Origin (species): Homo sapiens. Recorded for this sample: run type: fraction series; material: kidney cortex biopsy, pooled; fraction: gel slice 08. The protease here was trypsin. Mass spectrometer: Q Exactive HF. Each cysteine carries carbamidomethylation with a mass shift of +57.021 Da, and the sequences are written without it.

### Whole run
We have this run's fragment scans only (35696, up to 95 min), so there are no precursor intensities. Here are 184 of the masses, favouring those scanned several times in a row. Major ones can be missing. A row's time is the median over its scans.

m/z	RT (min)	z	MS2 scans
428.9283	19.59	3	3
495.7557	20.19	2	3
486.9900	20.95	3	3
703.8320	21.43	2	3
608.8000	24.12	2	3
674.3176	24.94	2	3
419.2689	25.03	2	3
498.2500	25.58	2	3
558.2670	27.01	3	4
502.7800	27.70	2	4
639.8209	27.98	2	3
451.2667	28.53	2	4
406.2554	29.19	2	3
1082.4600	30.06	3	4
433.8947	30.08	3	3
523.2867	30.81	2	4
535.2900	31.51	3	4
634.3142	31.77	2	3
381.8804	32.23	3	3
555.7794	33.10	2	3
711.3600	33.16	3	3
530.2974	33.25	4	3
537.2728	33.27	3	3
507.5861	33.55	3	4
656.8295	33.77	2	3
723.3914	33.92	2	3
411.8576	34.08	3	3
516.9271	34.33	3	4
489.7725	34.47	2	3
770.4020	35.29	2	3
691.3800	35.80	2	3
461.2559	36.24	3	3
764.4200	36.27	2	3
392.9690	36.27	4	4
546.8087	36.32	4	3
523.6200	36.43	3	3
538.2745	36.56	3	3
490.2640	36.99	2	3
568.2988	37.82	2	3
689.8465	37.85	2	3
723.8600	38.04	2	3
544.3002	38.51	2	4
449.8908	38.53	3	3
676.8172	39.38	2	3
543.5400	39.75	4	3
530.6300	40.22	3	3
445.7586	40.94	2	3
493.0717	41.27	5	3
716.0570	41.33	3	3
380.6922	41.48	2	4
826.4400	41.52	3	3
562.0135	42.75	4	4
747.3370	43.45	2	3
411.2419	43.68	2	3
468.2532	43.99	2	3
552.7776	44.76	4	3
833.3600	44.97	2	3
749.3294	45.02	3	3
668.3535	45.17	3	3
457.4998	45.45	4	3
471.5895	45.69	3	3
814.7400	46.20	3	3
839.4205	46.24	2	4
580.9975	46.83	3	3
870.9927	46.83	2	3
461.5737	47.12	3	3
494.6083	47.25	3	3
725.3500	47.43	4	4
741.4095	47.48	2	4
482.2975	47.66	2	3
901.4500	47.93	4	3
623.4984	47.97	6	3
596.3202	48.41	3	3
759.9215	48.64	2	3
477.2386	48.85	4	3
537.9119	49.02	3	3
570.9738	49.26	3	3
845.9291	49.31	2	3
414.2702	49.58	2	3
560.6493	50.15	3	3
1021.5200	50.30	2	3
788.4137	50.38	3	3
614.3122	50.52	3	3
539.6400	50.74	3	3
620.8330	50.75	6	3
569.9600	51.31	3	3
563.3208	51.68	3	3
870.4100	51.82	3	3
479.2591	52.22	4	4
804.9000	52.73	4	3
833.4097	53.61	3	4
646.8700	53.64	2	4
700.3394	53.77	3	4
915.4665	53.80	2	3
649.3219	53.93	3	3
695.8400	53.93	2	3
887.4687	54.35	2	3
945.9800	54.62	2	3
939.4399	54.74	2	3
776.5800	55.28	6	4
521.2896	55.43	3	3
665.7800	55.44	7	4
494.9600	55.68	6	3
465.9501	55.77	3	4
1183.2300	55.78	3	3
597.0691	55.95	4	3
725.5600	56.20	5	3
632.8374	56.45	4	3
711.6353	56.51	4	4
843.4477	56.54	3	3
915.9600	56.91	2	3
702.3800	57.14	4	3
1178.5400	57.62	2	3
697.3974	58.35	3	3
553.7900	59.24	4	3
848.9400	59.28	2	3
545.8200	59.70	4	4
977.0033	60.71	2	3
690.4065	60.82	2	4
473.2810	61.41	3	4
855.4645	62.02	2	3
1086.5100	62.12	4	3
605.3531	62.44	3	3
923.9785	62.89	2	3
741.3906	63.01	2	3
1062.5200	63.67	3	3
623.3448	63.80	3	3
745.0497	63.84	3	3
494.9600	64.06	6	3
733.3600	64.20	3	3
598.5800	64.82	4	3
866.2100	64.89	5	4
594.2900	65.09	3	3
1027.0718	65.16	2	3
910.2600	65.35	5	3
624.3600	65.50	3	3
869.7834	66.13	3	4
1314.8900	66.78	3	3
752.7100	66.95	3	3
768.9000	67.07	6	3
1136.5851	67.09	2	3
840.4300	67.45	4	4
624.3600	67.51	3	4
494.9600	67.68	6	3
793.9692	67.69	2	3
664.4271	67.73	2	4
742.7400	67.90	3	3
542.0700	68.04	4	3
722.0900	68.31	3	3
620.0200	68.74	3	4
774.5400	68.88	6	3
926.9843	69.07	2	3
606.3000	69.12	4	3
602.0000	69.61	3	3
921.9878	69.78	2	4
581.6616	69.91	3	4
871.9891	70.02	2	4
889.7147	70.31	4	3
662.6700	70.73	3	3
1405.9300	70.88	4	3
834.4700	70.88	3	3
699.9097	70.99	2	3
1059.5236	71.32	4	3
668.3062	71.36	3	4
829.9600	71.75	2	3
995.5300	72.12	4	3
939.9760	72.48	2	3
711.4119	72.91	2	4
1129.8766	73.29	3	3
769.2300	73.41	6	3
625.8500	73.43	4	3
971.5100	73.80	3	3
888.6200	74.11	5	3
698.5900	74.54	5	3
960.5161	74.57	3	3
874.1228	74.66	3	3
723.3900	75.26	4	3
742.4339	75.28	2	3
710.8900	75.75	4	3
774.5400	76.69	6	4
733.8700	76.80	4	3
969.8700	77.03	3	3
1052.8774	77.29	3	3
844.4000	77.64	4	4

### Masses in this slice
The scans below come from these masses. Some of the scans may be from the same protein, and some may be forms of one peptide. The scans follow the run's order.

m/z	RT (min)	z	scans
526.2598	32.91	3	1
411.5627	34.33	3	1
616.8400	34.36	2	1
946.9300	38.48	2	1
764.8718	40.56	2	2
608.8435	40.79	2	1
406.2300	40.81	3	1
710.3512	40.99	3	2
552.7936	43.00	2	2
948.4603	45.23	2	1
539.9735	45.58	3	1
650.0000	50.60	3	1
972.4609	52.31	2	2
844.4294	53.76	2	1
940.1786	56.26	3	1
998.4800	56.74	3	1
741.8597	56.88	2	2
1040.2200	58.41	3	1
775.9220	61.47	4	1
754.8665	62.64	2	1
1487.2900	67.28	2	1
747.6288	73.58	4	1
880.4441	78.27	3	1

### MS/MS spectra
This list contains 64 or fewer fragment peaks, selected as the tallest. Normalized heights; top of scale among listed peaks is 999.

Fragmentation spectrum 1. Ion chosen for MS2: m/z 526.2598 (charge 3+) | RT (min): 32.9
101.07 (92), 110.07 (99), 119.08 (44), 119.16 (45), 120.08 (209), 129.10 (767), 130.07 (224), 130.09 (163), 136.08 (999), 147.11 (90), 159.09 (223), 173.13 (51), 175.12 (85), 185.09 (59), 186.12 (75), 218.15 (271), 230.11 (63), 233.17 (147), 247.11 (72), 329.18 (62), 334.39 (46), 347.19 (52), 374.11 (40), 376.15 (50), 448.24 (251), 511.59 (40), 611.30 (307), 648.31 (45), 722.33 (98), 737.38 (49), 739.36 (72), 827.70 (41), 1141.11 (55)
Best hit: YGKWTTTQYTEAK
Probability correct: 99%
Close rivals: none close
Protein: Dimethylglycine dehydrogenase, mitochondrial (DMGDH, Q9UI17)
Marked peaks: y1 147.11 | y2 218.15 | y3 347.19 | y4 448.24 | y5 611.30 | y6 739.36 | y1-H2O 129.10 | y1-NH3 130.09 | y3-H2O 329.18 | y6-NH3 722.33 | int(GK) 186.12 | int(TQ) 230.11 | immonium Q 101.07 | immonium Y 136.08 | immonium W 159.09

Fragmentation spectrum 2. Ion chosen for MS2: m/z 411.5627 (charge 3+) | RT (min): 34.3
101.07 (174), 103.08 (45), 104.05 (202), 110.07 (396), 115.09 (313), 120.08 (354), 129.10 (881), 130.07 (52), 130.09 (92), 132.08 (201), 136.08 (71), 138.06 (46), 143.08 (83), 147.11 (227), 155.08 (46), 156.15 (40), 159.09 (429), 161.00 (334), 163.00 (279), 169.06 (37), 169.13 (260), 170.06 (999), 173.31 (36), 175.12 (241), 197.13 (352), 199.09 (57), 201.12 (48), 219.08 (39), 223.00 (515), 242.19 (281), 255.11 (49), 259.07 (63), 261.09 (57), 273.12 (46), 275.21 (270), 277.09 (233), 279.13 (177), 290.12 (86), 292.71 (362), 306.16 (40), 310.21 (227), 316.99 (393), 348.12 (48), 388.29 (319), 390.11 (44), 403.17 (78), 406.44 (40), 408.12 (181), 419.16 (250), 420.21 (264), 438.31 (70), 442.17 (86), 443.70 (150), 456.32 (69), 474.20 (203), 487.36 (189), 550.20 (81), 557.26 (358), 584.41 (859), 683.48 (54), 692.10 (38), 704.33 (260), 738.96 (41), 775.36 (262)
Best hit: AAM[+15.9949]EMVPVLKK
Probability correct: 95%
Close rivals: none close
Protein: Dimethylglycine dehydrogenase, mitochondrial (DMGDH, Q9UI17)
Marked peaks: y1 147.11 | y2 275.21 | y3 388.29 | y4 487.36 | y5 584.41 | y5^2+ 292.71 | y6 683.48 | b2 143.08 | b3 290.12 | b4 419.16 | b5 550.20 | y1-H2O 129.10 | y1-NH3 130.09 | a2 115.09 | int(PVL) 310.21 | int(AM[+15.9949]E) 348.12 | int(M[+15.9949]EM) 408.12 | int(PVLK) 438.31 | immonium M 104.05

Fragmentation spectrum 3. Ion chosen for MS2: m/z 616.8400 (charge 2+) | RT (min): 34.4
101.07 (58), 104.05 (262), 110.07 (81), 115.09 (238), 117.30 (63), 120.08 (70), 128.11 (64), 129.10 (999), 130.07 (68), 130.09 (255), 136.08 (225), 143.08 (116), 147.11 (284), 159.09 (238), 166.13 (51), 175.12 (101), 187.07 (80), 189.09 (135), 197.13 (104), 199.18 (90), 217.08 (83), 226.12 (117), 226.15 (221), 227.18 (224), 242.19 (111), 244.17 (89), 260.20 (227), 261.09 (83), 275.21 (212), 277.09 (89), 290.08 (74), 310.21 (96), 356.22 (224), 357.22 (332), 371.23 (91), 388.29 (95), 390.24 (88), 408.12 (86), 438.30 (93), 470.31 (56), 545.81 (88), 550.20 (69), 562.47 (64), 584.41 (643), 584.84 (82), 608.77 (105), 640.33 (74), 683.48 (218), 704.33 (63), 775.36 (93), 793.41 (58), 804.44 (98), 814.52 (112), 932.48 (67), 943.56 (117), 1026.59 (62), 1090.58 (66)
The same neutral mass as scan 2, in a different charge state and at about the same time. Recurring here: that scan's b2, b5, y1, y2, y3, y5 and y6.
Best hit: AAM[+15.9949]EMVPVLKK
Probability correct: 98%
Close rivals: none close
Protein: Dimethylglycine dehydrogenase, mitochondrial (DMGDH, Q9UI17)
Marked peaks: y1 147.11 | y2 275.21 | y3 388.29 | y5 584.41 | y6 683.48 | y7 814.52 | y8 943.56 | y9 1090.58 | y9^2+ 545.81 | b2 143.08 | b5 550.20 | y1-H2O 129.10 | y1-NH3 130.09 | b3-CH4SO 226.12 | a2 115.09 | precursor-CH4SO^2+ 584.84 | int(PVL) 310.21 | int(M[+15.9949]EM) 408.12 | int(PVLK) 438.30 | immonium M 104.05

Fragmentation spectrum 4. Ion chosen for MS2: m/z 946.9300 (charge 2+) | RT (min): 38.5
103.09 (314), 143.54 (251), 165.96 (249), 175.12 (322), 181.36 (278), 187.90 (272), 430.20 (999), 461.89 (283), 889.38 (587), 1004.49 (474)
Best hit: ARSDGTWDVETPQGSMR
Probability correct: 60%
Close rivals: none close
Protein: Dimethylglycine dehydrogenase, mitochondrial (DMGDH, Q9UI17), if the peptide is right
Marked peaks: y1 175.12 | y9 1004.49 | b4 430.20 | b8 889.38

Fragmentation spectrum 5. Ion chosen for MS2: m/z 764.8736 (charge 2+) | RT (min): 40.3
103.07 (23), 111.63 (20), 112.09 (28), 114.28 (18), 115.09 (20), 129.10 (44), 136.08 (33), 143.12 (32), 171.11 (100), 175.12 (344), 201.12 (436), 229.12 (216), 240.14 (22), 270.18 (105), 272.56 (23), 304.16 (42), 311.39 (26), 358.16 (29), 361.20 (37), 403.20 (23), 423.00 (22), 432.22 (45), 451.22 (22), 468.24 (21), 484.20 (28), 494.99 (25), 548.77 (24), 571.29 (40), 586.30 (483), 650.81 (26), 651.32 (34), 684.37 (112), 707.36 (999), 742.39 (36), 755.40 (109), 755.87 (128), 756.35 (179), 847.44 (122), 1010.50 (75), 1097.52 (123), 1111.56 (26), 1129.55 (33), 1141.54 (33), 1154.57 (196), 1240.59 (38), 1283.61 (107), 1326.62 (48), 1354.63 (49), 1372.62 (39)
Best hit: DLEGSYYLRQER
Probability correct: 99%
Close rivals: none close
Protein: Dimethylglycine dehydrogenase, mitochondrial (DMGDH, Q9UI17)
Marked peaks: y1 175.12 | y2 304.16 | y3 432.22 | y9^2+ 586.30 | y10^2+ 650.81 | y11^2+ 707.36 | b2 229.12 | b3 358.16 | b9 1097.52 | b11 1354.63 | y4-NH3 571.29 | y5-NH3 684.37 | y6-NH3 847.44 | y7-NH3 1010.50 | y10-NH3 1283.61 | b5-H2O 484.20 | a2 201.12 | a11 1326.62 | precursor-H2O^2+ 755.87 | precursor-NH3^2+ 756.35 | immonium R-NH3 112.09 | immonium Y 136.08

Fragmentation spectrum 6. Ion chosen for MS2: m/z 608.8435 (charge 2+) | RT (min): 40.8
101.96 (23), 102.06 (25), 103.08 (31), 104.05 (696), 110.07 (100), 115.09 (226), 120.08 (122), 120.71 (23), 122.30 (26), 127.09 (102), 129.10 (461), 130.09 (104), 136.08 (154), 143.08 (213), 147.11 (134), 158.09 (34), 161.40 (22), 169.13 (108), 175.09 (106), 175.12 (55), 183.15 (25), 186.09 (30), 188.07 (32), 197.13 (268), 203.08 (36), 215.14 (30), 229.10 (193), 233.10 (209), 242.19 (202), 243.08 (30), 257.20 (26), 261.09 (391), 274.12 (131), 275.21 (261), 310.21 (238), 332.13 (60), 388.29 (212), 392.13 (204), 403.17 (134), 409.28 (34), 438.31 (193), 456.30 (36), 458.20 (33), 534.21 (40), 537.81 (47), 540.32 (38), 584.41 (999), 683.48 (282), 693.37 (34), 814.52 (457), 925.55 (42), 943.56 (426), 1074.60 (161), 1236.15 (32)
Relative to scan 3, the neutral mass is about 15.99 Da lighter. The peaks in common include that scan's b2, y1, y2, y3, y5, y6, y7 and y8. Shifted by that mass, divided by the ion's charge: that scan's b5 to 534.21, y9 to 1074.60, y9^2+ to 537.81.
Best hit: AAMEMVPVLKK
Probability correct: 99%
Close rivals: none close
Protein: Dimethylglycine dehydrogenase, mitochondrial (DMGDH, Q9UI17)
Marked peaks: y1 147.11 | y2 275.21 | y3 388.29 | y5 584.41 | y6 683.48 | y7 814.52 | y8 943.56 | y9 1074.60 | y9^2+ 537.81 | b2 143.08 | b3 274.12 | b4 403.17 | b5 534.21 | y1-H2O 129.10 | y1-NH3 130.09 | y2-H2O 257.20 | y8-H2O 925.55 | a2 115.09 | int(VP-CO) 169.13 | int(AM-CO) 175.09 | int(VP) 197.13 | int(AM) 203.08 | int(ME-CO) 233.10 | int(LK) 242.19 | int(ME-H2O) 243.08 | int(ME) 261.09 | int(PVL) 310.21 | int(AME) 332.13 | int(MEM) 392.13 | int(VPVL) 409.28 | int(PVLK) 438.31 | immonium E 102.06 | immonium M 104.05

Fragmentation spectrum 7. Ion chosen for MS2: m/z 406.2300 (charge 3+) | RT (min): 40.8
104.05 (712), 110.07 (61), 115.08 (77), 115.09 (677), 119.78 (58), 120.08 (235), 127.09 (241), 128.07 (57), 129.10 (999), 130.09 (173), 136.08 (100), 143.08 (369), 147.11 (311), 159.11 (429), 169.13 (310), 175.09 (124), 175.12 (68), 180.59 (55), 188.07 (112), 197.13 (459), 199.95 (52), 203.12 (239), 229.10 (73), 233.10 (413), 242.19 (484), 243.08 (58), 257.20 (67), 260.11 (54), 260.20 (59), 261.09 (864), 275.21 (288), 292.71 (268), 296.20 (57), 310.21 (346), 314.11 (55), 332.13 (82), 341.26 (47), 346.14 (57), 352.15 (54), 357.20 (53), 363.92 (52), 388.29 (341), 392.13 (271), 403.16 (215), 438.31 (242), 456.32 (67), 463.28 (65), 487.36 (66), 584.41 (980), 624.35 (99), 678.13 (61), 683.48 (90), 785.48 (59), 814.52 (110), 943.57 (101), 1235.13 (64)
Same neutral mass as scan 6, in a different charge state and at about the same time. Shared peaks include scan 6's b4, y1, y2, y3, y5, y6, y7 and y8.
Best hit: AAMEMVPVLKK
Probability correct: 99%
Close rivals: none close
Protein: Dimethylglycine dehydrogenase, mitochondrial (DMGDH, Q9UI17)
Marked peaks: y1 147.11 | y2 275.21 | y3 388.29 | y4 487.36 | y5 584.41 | y5^2+ 292.71 | y6 683.48 | y7 814.52 | y8 943.57 | b2 143.08 | b4 403.16 | y1-H2O 129.10 | y1-NH3 130.09 | y2-H2O 257.20 | y8-H2O^2+ 463.28 | a2 115.09 | int(VPV) 296.20 | int(PVL) 310.21 | int(VLK) 341.26 | int(MEM) 392.13 | int(PVLK) 438.31 | immonium M 104.05

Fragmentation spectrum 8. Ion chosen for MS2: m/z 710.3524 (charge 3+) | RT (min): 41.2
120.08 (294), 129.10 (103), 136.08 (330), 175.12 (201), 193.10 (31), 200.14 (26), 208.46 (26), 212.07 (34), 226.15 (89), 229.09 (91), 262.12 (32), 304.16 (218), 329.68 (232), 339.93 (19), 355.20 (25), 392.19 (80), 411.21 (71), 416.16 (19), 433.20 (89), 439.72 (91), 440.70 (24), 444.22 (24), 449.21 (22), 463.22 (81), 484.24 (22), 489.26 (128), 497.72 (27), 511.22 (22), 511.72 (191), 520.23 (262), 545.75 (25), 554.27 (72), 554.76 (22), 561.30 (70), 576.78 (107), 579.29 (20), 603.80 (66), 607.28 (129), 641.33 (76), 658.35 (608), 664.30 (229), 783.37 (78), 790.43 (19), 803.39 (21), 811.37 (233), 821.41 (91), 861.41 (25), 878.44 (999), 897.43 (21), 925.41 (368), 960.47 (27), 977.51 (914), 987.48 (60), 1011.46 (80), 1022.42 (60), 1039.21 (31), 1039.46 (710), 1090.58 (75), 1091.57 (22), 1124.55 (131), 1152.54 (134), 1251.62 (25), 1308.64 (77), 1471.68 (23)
Best hit: ARESYGFNNIVGYPKEER
Probability correct: 99%
Close rivals: none close
Protein: Dimethylglycine dehydrogenase, mitochondrial (DMGDH, Q9UI17)
Marked peaks: y1 175.12 | y2 304.16 | y3 433.20 | y4 561.30 | y5 658.35 | y5^2+ 329.68 | y6 821.41 | y6^2+ 411.21 | y7 878.44 | y7^2+ 439.72 | y8 977.51 | y8^2+ 489.26 | y9 1090.58 | b4 444.22 | b5 607.28 | b6 664.30 | b7 811.37 | b8 925.41 | b8^2+ 463.22 | b9 1039.46 | b9^2+ 520.23 | b10 1152.54 | b10^2+ 576.78 | b11 1251.62 | b12 1308.64 | y5-NH3 641.33 | y7-NH3 861.41 | y8-NH3 960.47 | b9-NH3 1022.42 | b9-H2O^2+ 511.22 | b9-NH3^2+ 511.72 | a5 579.29 | a7 783.37 | a9 1011.46 | a10 1124.55 | int(PK) 226.15 | int(NN) 229.09 | int(FN) 262.12 | int(PKE) 355.20 | int(PKEE) 484.24 | immonium F 120.08 | immonium Y 136.08

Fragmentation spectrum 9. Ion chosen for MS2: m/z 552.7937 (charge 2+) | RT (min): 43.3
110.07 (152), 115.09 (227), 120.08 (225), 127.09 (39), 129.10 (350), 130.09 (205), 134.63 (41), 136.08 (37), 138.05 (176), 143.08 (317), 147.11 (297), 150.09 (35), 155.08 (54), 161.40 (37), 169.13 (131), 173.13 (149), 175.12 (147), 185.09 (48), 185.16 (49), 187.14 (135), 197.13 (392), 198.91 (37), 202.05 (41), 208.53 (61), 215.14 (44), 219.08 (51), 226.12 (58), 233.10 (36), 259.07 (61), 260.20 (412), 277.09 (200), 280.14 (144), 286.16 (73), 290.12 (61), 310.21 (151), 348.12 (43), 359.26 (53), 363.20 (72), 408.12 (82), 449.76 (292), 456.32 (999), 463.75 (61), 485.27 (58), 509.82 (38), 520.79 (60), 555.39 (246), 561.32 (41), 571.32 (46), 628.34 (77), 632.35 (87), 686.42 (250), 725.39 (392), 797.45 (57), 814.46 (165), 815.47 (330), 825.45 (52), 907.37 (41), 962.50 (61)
Against scan 3, this peptide measures about 128.09 Da lighter. Recurring here: scan 3's b2 and y1. Shifted by that mass: scan 3's y3 to 260.20 (y2 here), y5 to 456.32 (y4 here), y6 to 555.39 (y5 here), y7 to 686.42 (y6 here), y8 to 815.47 (y7 here).
Best hit: AAM[+15.9949]EMVPVLK
Probability correct: 99%
Close rivals: none close
Protein: Dimethylglycine dehydrogenase, mitochondrial (DMGDH, Q9UI17)
Marked peaks: y1 147.11 | y2 260.20 | y3 359.26 | y4 456.32 | y5 555.39 | y6 686.42 | y7 815.47 | y8 962.50 | b2 143.08 | b3 290.12 | y1-H2O 129.10 | y1-NH3 130.09 | y7-H2O 797.45 | b3-CH4SO 226.12 | a2 115.09 | precursor-CH4SO^2+ 520.79 | int(VP-CO) 169.13 | int(VP) 197.13 | int(AM[+15.9949]) 219.08 | int(M[+15.9949]E-H2O) 259.07 | int(M[+15.9949]E) 277.09 | int(PVL) 310.21 | int(AM[+15.9949]E) 348.12 | int(M[+15.9949]EM) 408.12

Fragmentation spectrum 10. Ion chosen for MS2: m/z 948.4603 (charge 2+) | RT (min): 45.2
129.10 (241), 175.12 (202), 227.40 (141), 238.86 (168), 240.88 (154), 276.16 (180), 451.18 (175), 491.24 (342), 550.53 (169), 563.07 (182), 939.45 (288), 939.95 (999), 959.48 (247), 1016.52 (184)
Best hit: QERDGLLFGPYESQEK
Probability correct: 90%
Close rivals: none close
Protein: Dimethylglycine dehydrogenase, mitochondrial (DMGDH, Q9UI17)
Marked peaks: y2 276.16 | y4 491.24 | b8 959.48 | b9 1016.52 | y1-H2O 129.10 | precursor-H2O^2+ 939.45 | precursor-NH3^2+ 939.95

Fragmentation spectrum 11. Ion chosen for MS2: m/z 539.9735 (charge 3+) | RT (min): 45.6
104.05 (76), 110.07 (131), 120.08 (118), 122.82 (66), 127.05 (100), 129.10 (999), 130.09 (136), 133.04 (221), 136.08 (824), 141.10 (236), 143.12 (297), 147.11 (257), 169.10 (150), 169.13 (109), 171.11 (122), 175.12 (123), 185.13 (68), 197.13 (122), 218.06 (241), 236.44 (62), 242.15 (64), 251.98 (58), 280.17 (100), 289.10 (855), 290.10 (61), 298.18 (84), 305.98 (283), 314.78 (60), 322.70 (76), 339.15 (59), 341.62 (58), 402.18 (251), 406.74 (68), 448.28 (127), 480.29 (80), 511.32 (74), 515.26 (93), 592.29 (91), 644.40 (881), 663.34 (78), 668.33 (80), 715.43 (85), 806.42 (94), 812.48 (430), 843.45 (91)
Best hit: CGALLKYPAPVTSLK
Probability correct: 99%
Close rivals: none close
Protein: Dimethylglycine dehydrogenase, mitochondrial (DMGDH, Q9UI17)
Marked peaks: y1 147.11 | y4 448.28 | y6 644.40 | y6^2+ 322.70 | y7 715.43 | y8 812.48 | y8^2+ 406.74 | b2 218.06 | b3 289.10 | b4 402.18 | b5 515.26 | b7 806.42 | y1-H2O 129.10 | y1-NH3 130.09 | a1 133.04 | int(PA-CO) 141.10 | int(PA) 169.10 | int(PV-CO) 169.13 | int(AL) 185.13 | int(PV) 197.13 | int(GAL) 242.15 | int(PVT-H2O) 280.17 | int(PVT) 298.18 | immonium Y 136.08

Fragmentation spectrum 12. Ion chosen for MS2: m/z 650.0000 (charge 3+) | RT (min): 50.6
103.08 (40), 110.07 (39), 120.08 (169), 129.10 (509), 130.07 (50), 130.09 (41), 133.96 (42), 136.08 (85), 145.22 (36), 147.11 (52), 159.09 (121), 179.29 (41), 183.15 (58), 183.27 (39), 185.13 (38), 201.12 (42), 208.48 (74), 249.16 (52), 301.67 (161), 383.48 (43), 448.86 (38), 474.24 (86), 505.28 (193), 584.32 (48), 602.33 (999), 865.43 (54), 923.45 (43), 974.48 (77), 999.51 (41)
Best hit: MKVQDSWVTNGVPPGFGK via the M+1 peak
Probability correct: 55%
Close rivals: none close
Protein: Dimethylglycine dehydrogenase, mitochondrial (DMGDH, Q9UI17), if the peptide is right
Marked peaks: y1 147.11 | y5 505.28 | y6 602.33 | y6^2+ 301.67 | b8 974.48 | y1-H2O 129.10 | y1-NH3 130.09 | int(VT) 201.12 | int(SWVT) 474.24 | immonium F 120.08 | immonium W 159.09

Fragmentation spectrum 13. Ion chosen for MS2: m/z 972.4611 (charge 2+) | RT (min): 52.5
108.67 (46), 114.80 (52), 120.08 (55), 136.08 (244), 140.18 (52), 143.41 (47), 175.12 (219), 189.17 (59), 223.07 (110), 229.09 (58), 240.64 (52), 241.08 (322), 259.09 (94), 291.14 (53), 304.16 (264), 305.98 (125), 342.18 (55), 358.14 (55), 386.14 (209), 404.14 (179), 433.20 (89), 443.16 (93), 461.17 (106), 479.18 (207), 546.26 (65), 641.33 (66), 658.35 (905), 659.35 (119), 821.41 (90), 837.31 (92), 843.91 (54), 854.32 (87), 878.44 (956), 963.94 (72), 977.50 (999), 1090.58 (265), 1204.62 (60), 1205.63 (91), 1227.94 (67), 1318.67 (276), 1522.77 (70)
Relative to scan 8, the neutral mass is about 185.13 Da lighter. The peaks in common include scan 8's y1, y2, y3, y5, y6, y7, y8 and y9. Moved by the same mass: that scan's b4 to 259.09 (b2 here), b6 to 479.18 (b4 here), b9 to 854.32 (b7 here).
Best hit: [+42.0106]-ESYGFNNIVGYPKEER
Probability correct: 85%
Close rivals: none close
Protein: Dimethylglycine dehydrogenase, mitochondrial (DMGDH, Q9UI17)
Marked peaks: y1 175.12 | y2 304.16 | y3 433.20 | y5 658.35 | y6 821.41 | y7 878.44 | y8 977.50 | y9 1090.58 | y10 1204.62 | y11 1318.67 | y13 1522.77 | b2 259.09 | b4 479.18 | b7 854.32 | y5-NH3 641.33 | b2-H2O 241.08 | b3-H2O 404.14 | b4-H2O 461.17 | b7-NH3 837.31 | precursor-NH3^2+ 963.94 | int(NN) 229.09 | immonium F 120.08 | immonium Y 136.08

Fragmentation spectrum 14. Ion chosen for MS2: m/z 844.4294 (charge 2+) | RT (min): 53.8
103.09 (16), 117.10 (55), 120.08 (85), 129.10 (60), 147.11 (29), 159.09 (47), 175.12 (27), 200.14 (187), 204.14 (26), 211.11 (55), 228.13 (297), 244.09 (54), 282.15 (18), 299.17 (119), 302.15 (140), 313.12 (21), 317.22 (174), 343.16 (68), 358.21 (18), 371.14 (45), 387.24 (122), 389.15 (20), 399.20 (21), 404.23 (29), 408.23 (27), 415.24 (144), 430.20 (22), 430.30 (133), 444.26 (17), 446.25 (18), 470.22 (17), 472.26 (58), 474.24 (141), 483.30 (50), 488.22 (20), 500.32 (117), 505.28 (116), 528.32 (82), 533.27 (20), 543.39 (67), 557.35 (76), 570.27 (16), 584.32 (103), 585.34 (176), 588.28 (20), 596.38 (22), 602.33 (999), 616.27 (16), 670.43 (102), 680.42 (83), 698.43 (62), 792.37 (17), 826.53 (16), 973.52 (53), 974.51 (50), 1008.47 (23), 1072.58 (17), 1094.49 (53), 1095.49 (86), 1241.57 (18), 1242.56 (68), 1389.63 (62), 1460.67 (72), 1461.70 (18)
Best hit: VQDSWVTNGVPPGFGK
Probability correct: 99%
Close rivals: none close
Protein: Dimethylglycine dehydrogenase, mitochondrial (DMGDH, Q9UI17)
Marked peaks: y1 147.11 | y2 204.14 | y4 408.23 | y5 505.28 | y6 602.33 | y10 973.52 | y11 1072.58 | b2 228.13 | b3 343.16 | b4 430.20 | b5 616.27 | y1-H2O 129.10 | b2-NH3 211.11 | a2 200.14 | a5 588.28 | int(QD) 244.09 | int(PGF) 302.15 | int(DSW-H2O) 371.14 | int(DSW) 389.15 | int(PPGF) 399.20 | int(SWVT) 474.24 | int(DSWV) 488.22 | immonium F 120.08 | immonium W 159.09
Likely also present: NIAFFSTNCVEGTAR, 2+, precursor 843.90. Ions: y1 175.12 | b3 299.17 | y4 404.23 | y5 533.27 | y7 792.37 | y10 1094.49

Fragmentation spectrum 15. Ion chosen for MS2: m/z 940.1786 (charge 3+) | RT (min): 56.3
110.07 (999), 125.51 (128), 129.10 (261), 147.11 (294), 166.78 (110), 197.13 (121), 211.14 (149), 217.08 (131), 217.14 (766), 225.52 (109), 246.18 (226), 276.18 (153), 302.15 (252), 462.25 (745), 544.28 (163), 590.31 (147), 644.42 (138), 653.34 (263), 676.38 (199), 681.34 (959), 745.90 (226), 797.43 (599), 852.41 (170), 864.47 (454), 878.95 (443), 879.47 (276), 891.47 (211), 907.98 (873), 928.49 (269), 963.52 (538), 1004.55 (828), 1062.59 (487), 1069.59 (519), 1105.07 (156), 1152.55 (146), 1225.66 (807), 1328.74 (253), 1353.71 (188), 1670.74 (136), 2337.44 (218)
Best hit: MIGLEHPLIPVQHQYVVTSTISEVK
Probability correct: 99%
Close rivals: none close
Protein: Dimethylglycine dehydrogenase, mitochondrial (DMGDH, Q9UI17)
Marked peaks: y1 147.11 | y2 246.18 | y4 462.25 | y6 676.38 | y8 864.47 | y9 963.52 | y10 1062.59 | y11 1225.66 | y12 1353.71 | y13^2+ 745.90 | y16^2+ 907.98 | y19^2+ 1069.59 | b3 302.15 | b5 544.28 | b6 681.34 | b8 891.47 | b9 1004.55 | b12 1328.74 | b14^2+ 797.43 | b15^2+ 878.95 | b16^2+ 928.49 | y1-H2O 129.10 | a2 217.14 | a6 653.34 | int(PV) 197.13 | int(PL) 211.14 | int(SE) 217.08 | immonium H 110.07

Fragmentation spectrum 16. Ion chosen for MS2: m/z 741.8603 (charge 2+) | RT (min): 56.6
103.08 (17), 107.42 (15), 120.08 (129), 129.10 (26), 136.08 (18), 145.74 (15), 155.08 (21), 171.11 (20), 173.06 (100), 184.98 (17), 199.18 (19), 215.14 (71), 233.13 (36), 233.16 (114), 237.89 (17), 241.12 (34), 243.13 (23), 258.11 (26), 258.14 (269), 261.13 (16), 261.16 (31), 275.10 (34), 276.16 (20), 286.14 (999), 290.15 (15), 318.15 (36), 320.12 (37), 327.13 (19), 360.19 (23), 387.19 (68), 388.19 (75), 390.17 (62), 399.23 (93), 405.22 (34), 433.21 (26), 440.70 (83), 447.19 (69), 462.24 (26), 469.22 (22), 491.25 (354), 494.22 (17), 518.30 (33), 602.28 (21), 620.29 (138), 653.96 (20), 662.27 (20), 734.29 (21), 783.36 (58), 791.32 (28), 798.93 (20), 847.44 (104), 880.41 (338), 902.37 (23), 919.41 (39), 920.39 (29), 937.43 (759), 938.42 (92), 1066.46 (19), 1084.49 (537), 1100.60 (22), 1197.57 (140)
Best hit: DGLLFGPYESQEK
Probability correct: 99%
Close rivals: none close
Protein: Dimethylglycine dehydrogenase, mitochondrial (DMGDH, Q9UI17)
Marked peaks: y2 276.16 | y4 491.25 | y5 620.29 | y6 783.36 | y7 880.41 | y7^2+ 440.70 | y8 937.43 | y8^2+ 469.22 | y9 1084.49 | y10 1197.57 | b2 173.06 | b3 286.14 | b4 399.23 | y1-H2O 129.10 | y3-NH3 387.19 | y5-H2O 602.28 | y8-H2O 919.41 | a3 258.14 | int(GP) 155.08 | int(GL) 171.11 | int(LF-CO) 233.16 | int(LF) 261.16 | int(GPY) 318.15 | int(PYE) 390.17 | int(GPYE) 447.19 | immonium F 120.08 | immonium Y 136.08

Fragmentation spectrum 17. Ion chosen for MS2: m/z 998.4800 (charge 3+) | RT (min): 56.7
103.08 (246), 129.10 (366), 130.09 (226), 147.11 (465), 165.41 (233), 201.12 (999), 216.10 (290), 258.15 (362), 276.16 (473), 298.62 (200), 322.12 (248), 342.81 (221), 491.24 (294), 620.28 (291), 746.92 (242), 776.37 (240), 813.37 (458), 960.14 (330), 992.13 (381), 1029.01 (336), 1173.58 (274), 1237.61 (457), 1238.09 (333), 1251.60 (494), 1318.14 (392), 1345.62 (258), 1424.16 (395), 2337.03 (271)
Best hit: DLEGSYYLRQERDGLLFGPYESQEK via the M+1 peak
Probability correct: 90%
Close rivals: none close
Protein: Dimethylglycine dehydrogenase, mitochondrial (DMGDH, Q9UI17)
Marked peaks: y1 147.11 | y2 276.16 | y4 491.24 | y5 620.28 | y22^2+ 1318.14 | b13^2+ 813.37 | b21^2+ 1251.60 | y1-H2O 129.10 | y1-NH3 130.09 | y2-H2O 258.15 | y20-NH3^2+ 1237.61 | a2 201.12 | precursor-H2O^3+ 992.13 | int(SQ) 216.10

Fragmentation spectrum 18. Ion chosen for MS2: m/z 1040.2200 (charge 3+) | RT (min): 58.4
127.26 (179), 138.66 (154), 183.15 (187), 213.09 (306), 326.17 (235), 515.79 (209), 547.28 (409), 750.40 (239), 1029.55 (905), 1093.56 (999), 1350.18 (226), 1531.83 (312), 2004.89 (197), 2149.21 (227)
Best hit: KADIINVVN[+0.9840]GPITYSPDILPM[+15.9949]VGPHQGVR via the M+1 peak
Probability correct: 40%
Close rivals: KADIIN[+0.9840]VVNGPITYSPDILPM[+15.9949]VGPHQGVR via the M+1 peak 10%; KADIINVVNGPITYSPDILPM[+15.9949]VGPHQGVR via the M+2 peak 5%
A deamidated peptide is hard to tell from a heavier isotope of the unmodified one.
Protein: Dimethylglycine dehydrogenase, mitochondrial (DMGDH, Q9UI17), if the peptide is right
Marked peaks for the first candidate: y7 750.40 | y10 1093.56 | y10^2+ 547.28 | y14 1531.83 | int(PD) 213.09 | int(PDI) 326.17

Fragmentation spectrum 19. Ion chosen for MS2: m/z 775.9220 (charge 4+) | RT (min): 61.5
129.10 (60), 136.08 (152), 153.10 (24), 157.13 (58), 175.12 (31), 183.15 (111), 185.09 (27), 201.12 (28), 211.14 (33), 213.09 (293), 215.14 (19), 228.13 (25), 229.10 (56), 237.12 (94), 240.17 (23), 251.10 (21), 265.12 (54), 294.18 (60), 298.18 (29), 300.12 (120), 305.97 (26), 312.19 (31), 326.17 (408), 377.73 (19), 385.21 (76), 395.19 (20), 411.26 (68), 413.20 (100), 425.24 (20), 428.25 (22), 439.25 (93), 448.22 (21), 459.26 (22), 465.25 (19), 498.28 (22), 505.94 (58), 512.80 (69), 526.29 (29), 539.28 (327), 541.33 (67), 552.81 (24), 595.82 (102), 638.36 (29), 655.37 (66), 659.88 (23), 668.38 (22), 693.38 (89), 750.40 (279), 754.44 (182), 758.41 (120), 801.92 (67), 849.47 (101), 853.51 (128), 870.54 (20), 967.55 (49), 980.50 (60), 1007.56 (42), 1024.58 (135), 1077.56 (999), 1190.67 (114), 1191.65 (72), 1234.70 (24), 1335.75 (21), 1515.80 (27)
Best hit: KADIINVVNGPITYSPDILPMVGPHQGVR
Probability correct: 99%
Close rivals: none close
Protein: Dimethylglycine dehydrogenase, mitochondrial (DMGDH, Q9UI17)
Marked peaks: y1 175.12 | y4 459.26 | y6 693.38 | y7 750.40 | y8 849.47 | y8^2+ 425.24 | y9 980.50 | y10 1077.56 | y10^2+ 539.28 | y11 1190.67 | y11^2+ 595.82 | y14 1515.80 | y14^2+ 758.41 | y14^3+ 505.94 | y15^2+ 801.92 | b4 428.25 | b5 541.33 | b6 655.37 | b7 754.44 | b7^2+ 377.73 | b8 853.51 | b9 967.55 | b10 1024.58 | b10^2+ 512.80 | b12 1234.70 | b13 1335.75 | b13^2+ 668.38 | b6-NH3 638.36 | b10-NH3 1007.56 | b11-NH3^2+ 552.81 | b13-NH3^2+ 659.88 | int(PI-CO) 183.15 | int(SP) 185.09 | int(PI) 211.14 | int(PD) 213.09 | int(IT) 215.14 | int(IN) 228.13 | int(PM) 229.10 | int(TY-CO) 237.12 | int(YS) 251.10 | int(TY) 265.12 | int(PIT-H2O) 294.18 | int(SPD) 300.12 | int(PIT) 312.19 | int(PDI) 326.17 | int(SPDI) 413.20 | int(PDIL) 439.25 | immonium Y 136.08

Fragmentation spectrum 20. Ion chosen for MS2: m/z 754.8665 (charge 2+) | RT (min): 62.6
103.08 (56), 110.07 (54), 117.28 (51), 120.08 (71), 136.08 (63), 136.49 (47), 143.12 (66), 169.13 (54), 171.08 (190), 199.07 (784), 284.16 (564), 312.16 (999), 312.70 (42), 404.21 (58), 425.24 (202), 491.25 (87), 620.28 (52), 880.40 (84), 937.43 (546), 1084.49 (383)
Relative to scan 16, this peptide measures about 26.01 Da heavier. Recurring here: scan 16's y4, y5, y7, y8 and y9. Moved by the same mass: scan 16's b2 to 199.07, b3 to 312.16, b4 to 425.24.
Best hit: [+26.0157]-DGLLFGPYESQEK
Probability correct: 85%
Close rivals: none close
Protein: Dimethylglycine dehydrogenase, mitochondrial (DMGDH, Q9UI17)
Marked peaks: y3 404.21 | y4 491.25 | y5 620.28 | y7 880.40 | y8 937.43 | y9 1084.49 | b2 199.07 | b3 312.16 | b4 425.24 | a2 171.08 | a3 284.16 | immonium F 120.08 | immonium Y 136.08

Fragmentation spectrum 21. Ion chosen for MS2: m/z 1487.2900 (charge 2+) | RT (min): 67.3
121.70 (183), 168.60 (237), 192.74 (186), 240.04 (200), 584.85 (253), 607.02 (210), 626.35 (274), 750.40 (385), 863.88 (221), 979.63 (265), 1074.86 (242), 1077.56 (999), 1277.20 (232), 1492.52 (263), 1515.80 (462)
Best hit: ADIINVVNGPITYSPDILPMVGPHQGVR via the M+1 peak
Probability correct: 40%
Close rivals: ADIINVVN[+0.9840]GPITYSPDILPMVGPHQGVR 20%
A deamidated peptide is hard to tell from a heavier isotope of the unmodified one.
Protein: Dimethylglycine dehydrogenase, mitochondrial (DMGDH, Q9UI17), if the peptide is right
Marked peaks for the first candidate: y7 750.40 | y10 1077.56 | y14 1515.80 | b6 626.35

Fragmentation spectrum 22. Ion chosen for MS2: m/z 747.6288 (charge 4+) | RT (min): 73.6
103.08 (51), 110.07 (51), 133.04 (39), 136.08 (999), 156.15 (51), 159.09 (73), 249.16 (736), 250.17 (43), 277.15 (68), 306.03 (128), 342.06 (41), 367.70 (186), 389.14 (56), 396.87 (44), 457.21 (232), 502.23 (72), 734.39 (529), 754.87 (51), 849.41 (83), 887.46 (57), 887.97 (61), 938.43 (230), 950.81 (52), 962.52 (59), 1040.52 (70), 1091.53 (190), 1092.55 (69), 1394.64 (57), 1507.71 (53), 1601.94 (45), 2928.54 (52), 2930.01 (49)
Best hit: YLSDWILHGEPPFDLIELDPNRYGK
Probability correct: 90%
Close rivals: none close
Protein: Dimethylglycine dehydrogenase, mitochondrial (DMGDH, Q9UI17)
Marked peaks: y6 734.39 | y6^2+ 367.70 | y7 849.41 | y8 962.52 | y9 1091.53 | y15^2+ 887.46 | b2 277.15 | y18-NH3^2+ 1040.52 | a2 249.16 | int(SDW) 389.14 | int(PPFD) 457.21 | int(LSDW) 502.23 | immonium H 110.07 | immonium Y 136.08 | immonium W 159.09

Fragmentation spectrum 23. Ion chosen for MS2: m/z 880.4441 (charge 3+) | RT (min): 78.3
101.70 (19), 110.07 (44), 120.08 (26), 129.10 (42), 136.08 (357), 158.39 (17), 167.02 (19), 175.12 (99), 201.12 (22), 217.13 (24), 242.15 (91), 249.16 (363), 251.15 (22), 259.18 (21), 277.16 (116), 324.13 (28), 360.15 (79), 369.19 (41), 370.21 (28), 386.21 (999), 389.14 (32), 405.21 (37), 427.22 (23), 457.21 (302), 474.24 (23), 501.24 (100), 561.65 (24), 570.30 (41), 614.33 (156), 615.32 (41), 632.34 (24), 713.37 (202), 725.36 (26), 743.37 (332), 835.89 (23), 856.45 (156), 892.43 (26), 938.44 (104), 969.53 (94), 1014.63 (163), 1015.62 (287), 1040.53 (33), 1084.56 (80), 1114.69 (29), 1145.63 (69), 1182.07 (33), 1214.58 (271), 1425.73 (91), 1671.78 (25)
Relative to scan 22, the neutral mass is about 348.18 Da lighter. Recurring here: that scan's b2. Moved by the same mass, divided by the ion's charge: that scan's y6 to 386.21 (y3 here), y7 to 501.24 (y4 here), y8 to 614.33 (y5 here), y9 to 743.37 (y6 here), y15^2+ to 713.37 (y12^2+ here).
Best hit: YLSDWILHGEPPFDLIELDPNR
Probability correct: 90%
Close rivals: none close
Protein: Dimethylglycine dehydrogenase, mitochondrial (DMGDH, Q9UI17)
Marked peaks: y1 175.12 | y3 386.21 | y4 501.24 | y5 614.33 | y6 743.37 | y7 856.45 | y8 969.53 | y9 1084.56 | y12 1425.73 | y12^2+ 713.37 | y20^2+ 1182.07 | b2 277.16 | b10 1214.58 | b14^2+ 835.89 | b15^2+ 892.43 | y3-NH3 369.19 | y6-H2O 725.36 | a2 249.16 | int(LS) 201.12 | int(LH) 251.15 | int(HGE) 324.13 | int(PFD) 360.15 | int(SDW) 389.14 | int(PPFD) 457.21 | immonium H 110.07 | immonium F 120.08 | immonium Y 136.08

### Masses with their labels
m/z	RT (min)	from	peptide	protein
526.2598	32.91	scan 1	YGKWTTTQYTEAK	DMGDH
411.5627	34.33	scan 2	AAM[+15.9949]EMVPVLKK	DMGDH
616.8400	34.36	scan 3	AAM[+15.9949]EMVPVLKK	DMGDH
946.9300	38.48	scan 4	ARSDGTWDVETPQGSMR (uncertain)	DMGDH, if the peptide is right
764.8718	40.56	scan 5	DLEGSYYLRQER	DMGDH
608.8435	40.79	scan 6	AAMEMVPVLKK	DMGDH
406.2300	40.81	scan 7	AAMEMVPVLKK	DMGDH
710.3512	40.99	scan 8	ARESYGFNNIVGYPKEER	DMGDH
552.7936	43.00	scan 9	AAM[+15.9949]EMVPVLK	DMGDH
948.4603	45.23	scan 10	QERDGLLFGPYESQEK	DMGDH
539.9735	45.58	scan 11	CGALLKYPAPVTSLK	DMGDH
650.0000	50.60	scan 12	MKVQDSWVTNGVPPGFGK via the M+1 peak (uncertain)	DMGDH, if the peptide is right
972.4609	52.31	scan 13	[+42.0106]-ESYGFNNIVGYPKEER	DMGDH
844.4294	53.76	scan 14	VQDSWVTNGVPPGFGK	DMGDH
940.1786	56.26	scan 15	MIGLEHPLIPVQHQYVVTSTISEVK	DMGDH
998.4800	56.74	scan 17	DLEGSYYLRQERDGLLFGPYESQEK via the M+1 peak	DMGDH
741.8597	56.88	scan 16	DGLLFGPYESQEK	DMGDH
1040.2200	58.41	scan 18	KADIINVVN[+0.9840]GPITYSPDILPM[+15.9949]VGPHQGVR via the M+1 peak (only a guess)	DMGDH, if the peptide is right
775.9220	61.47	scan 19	KADIINVVNGPITYSPDILPMVGPHQGVR	DMGDH
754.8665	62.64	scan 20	[+26.0157]-DGLLFGPYESQEK	DMGDH
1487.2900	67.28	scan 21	ADIINVVNGPITYSPDILPMVGPHQGVR via the M+1 peak (only a guess)	DMGDH, if the peptide is right
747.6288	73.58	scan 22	YLSDWILHGEPPFDLIELDPNRYGK	DMGDH
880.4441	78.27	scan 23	YLSDWILHGEPPFDLIELDPNR	DMGDH

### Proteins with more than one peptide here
- Scans 1, 2, 3, 5, 6, 7, 8, 9, 10, 11, 13, 14, 15, 16, 17, 19, 20, 22 and 23: 15 peptides of Dimethylglycine dehydrogenase, mitochondrial (DMGDH, Q9UI17). These scans cover residues 209-223, 258-282, 293-317, 320-335, 351-389 and 410-462 of its 866 residues. Scans 4, 12, 18 and 21 may belong here too.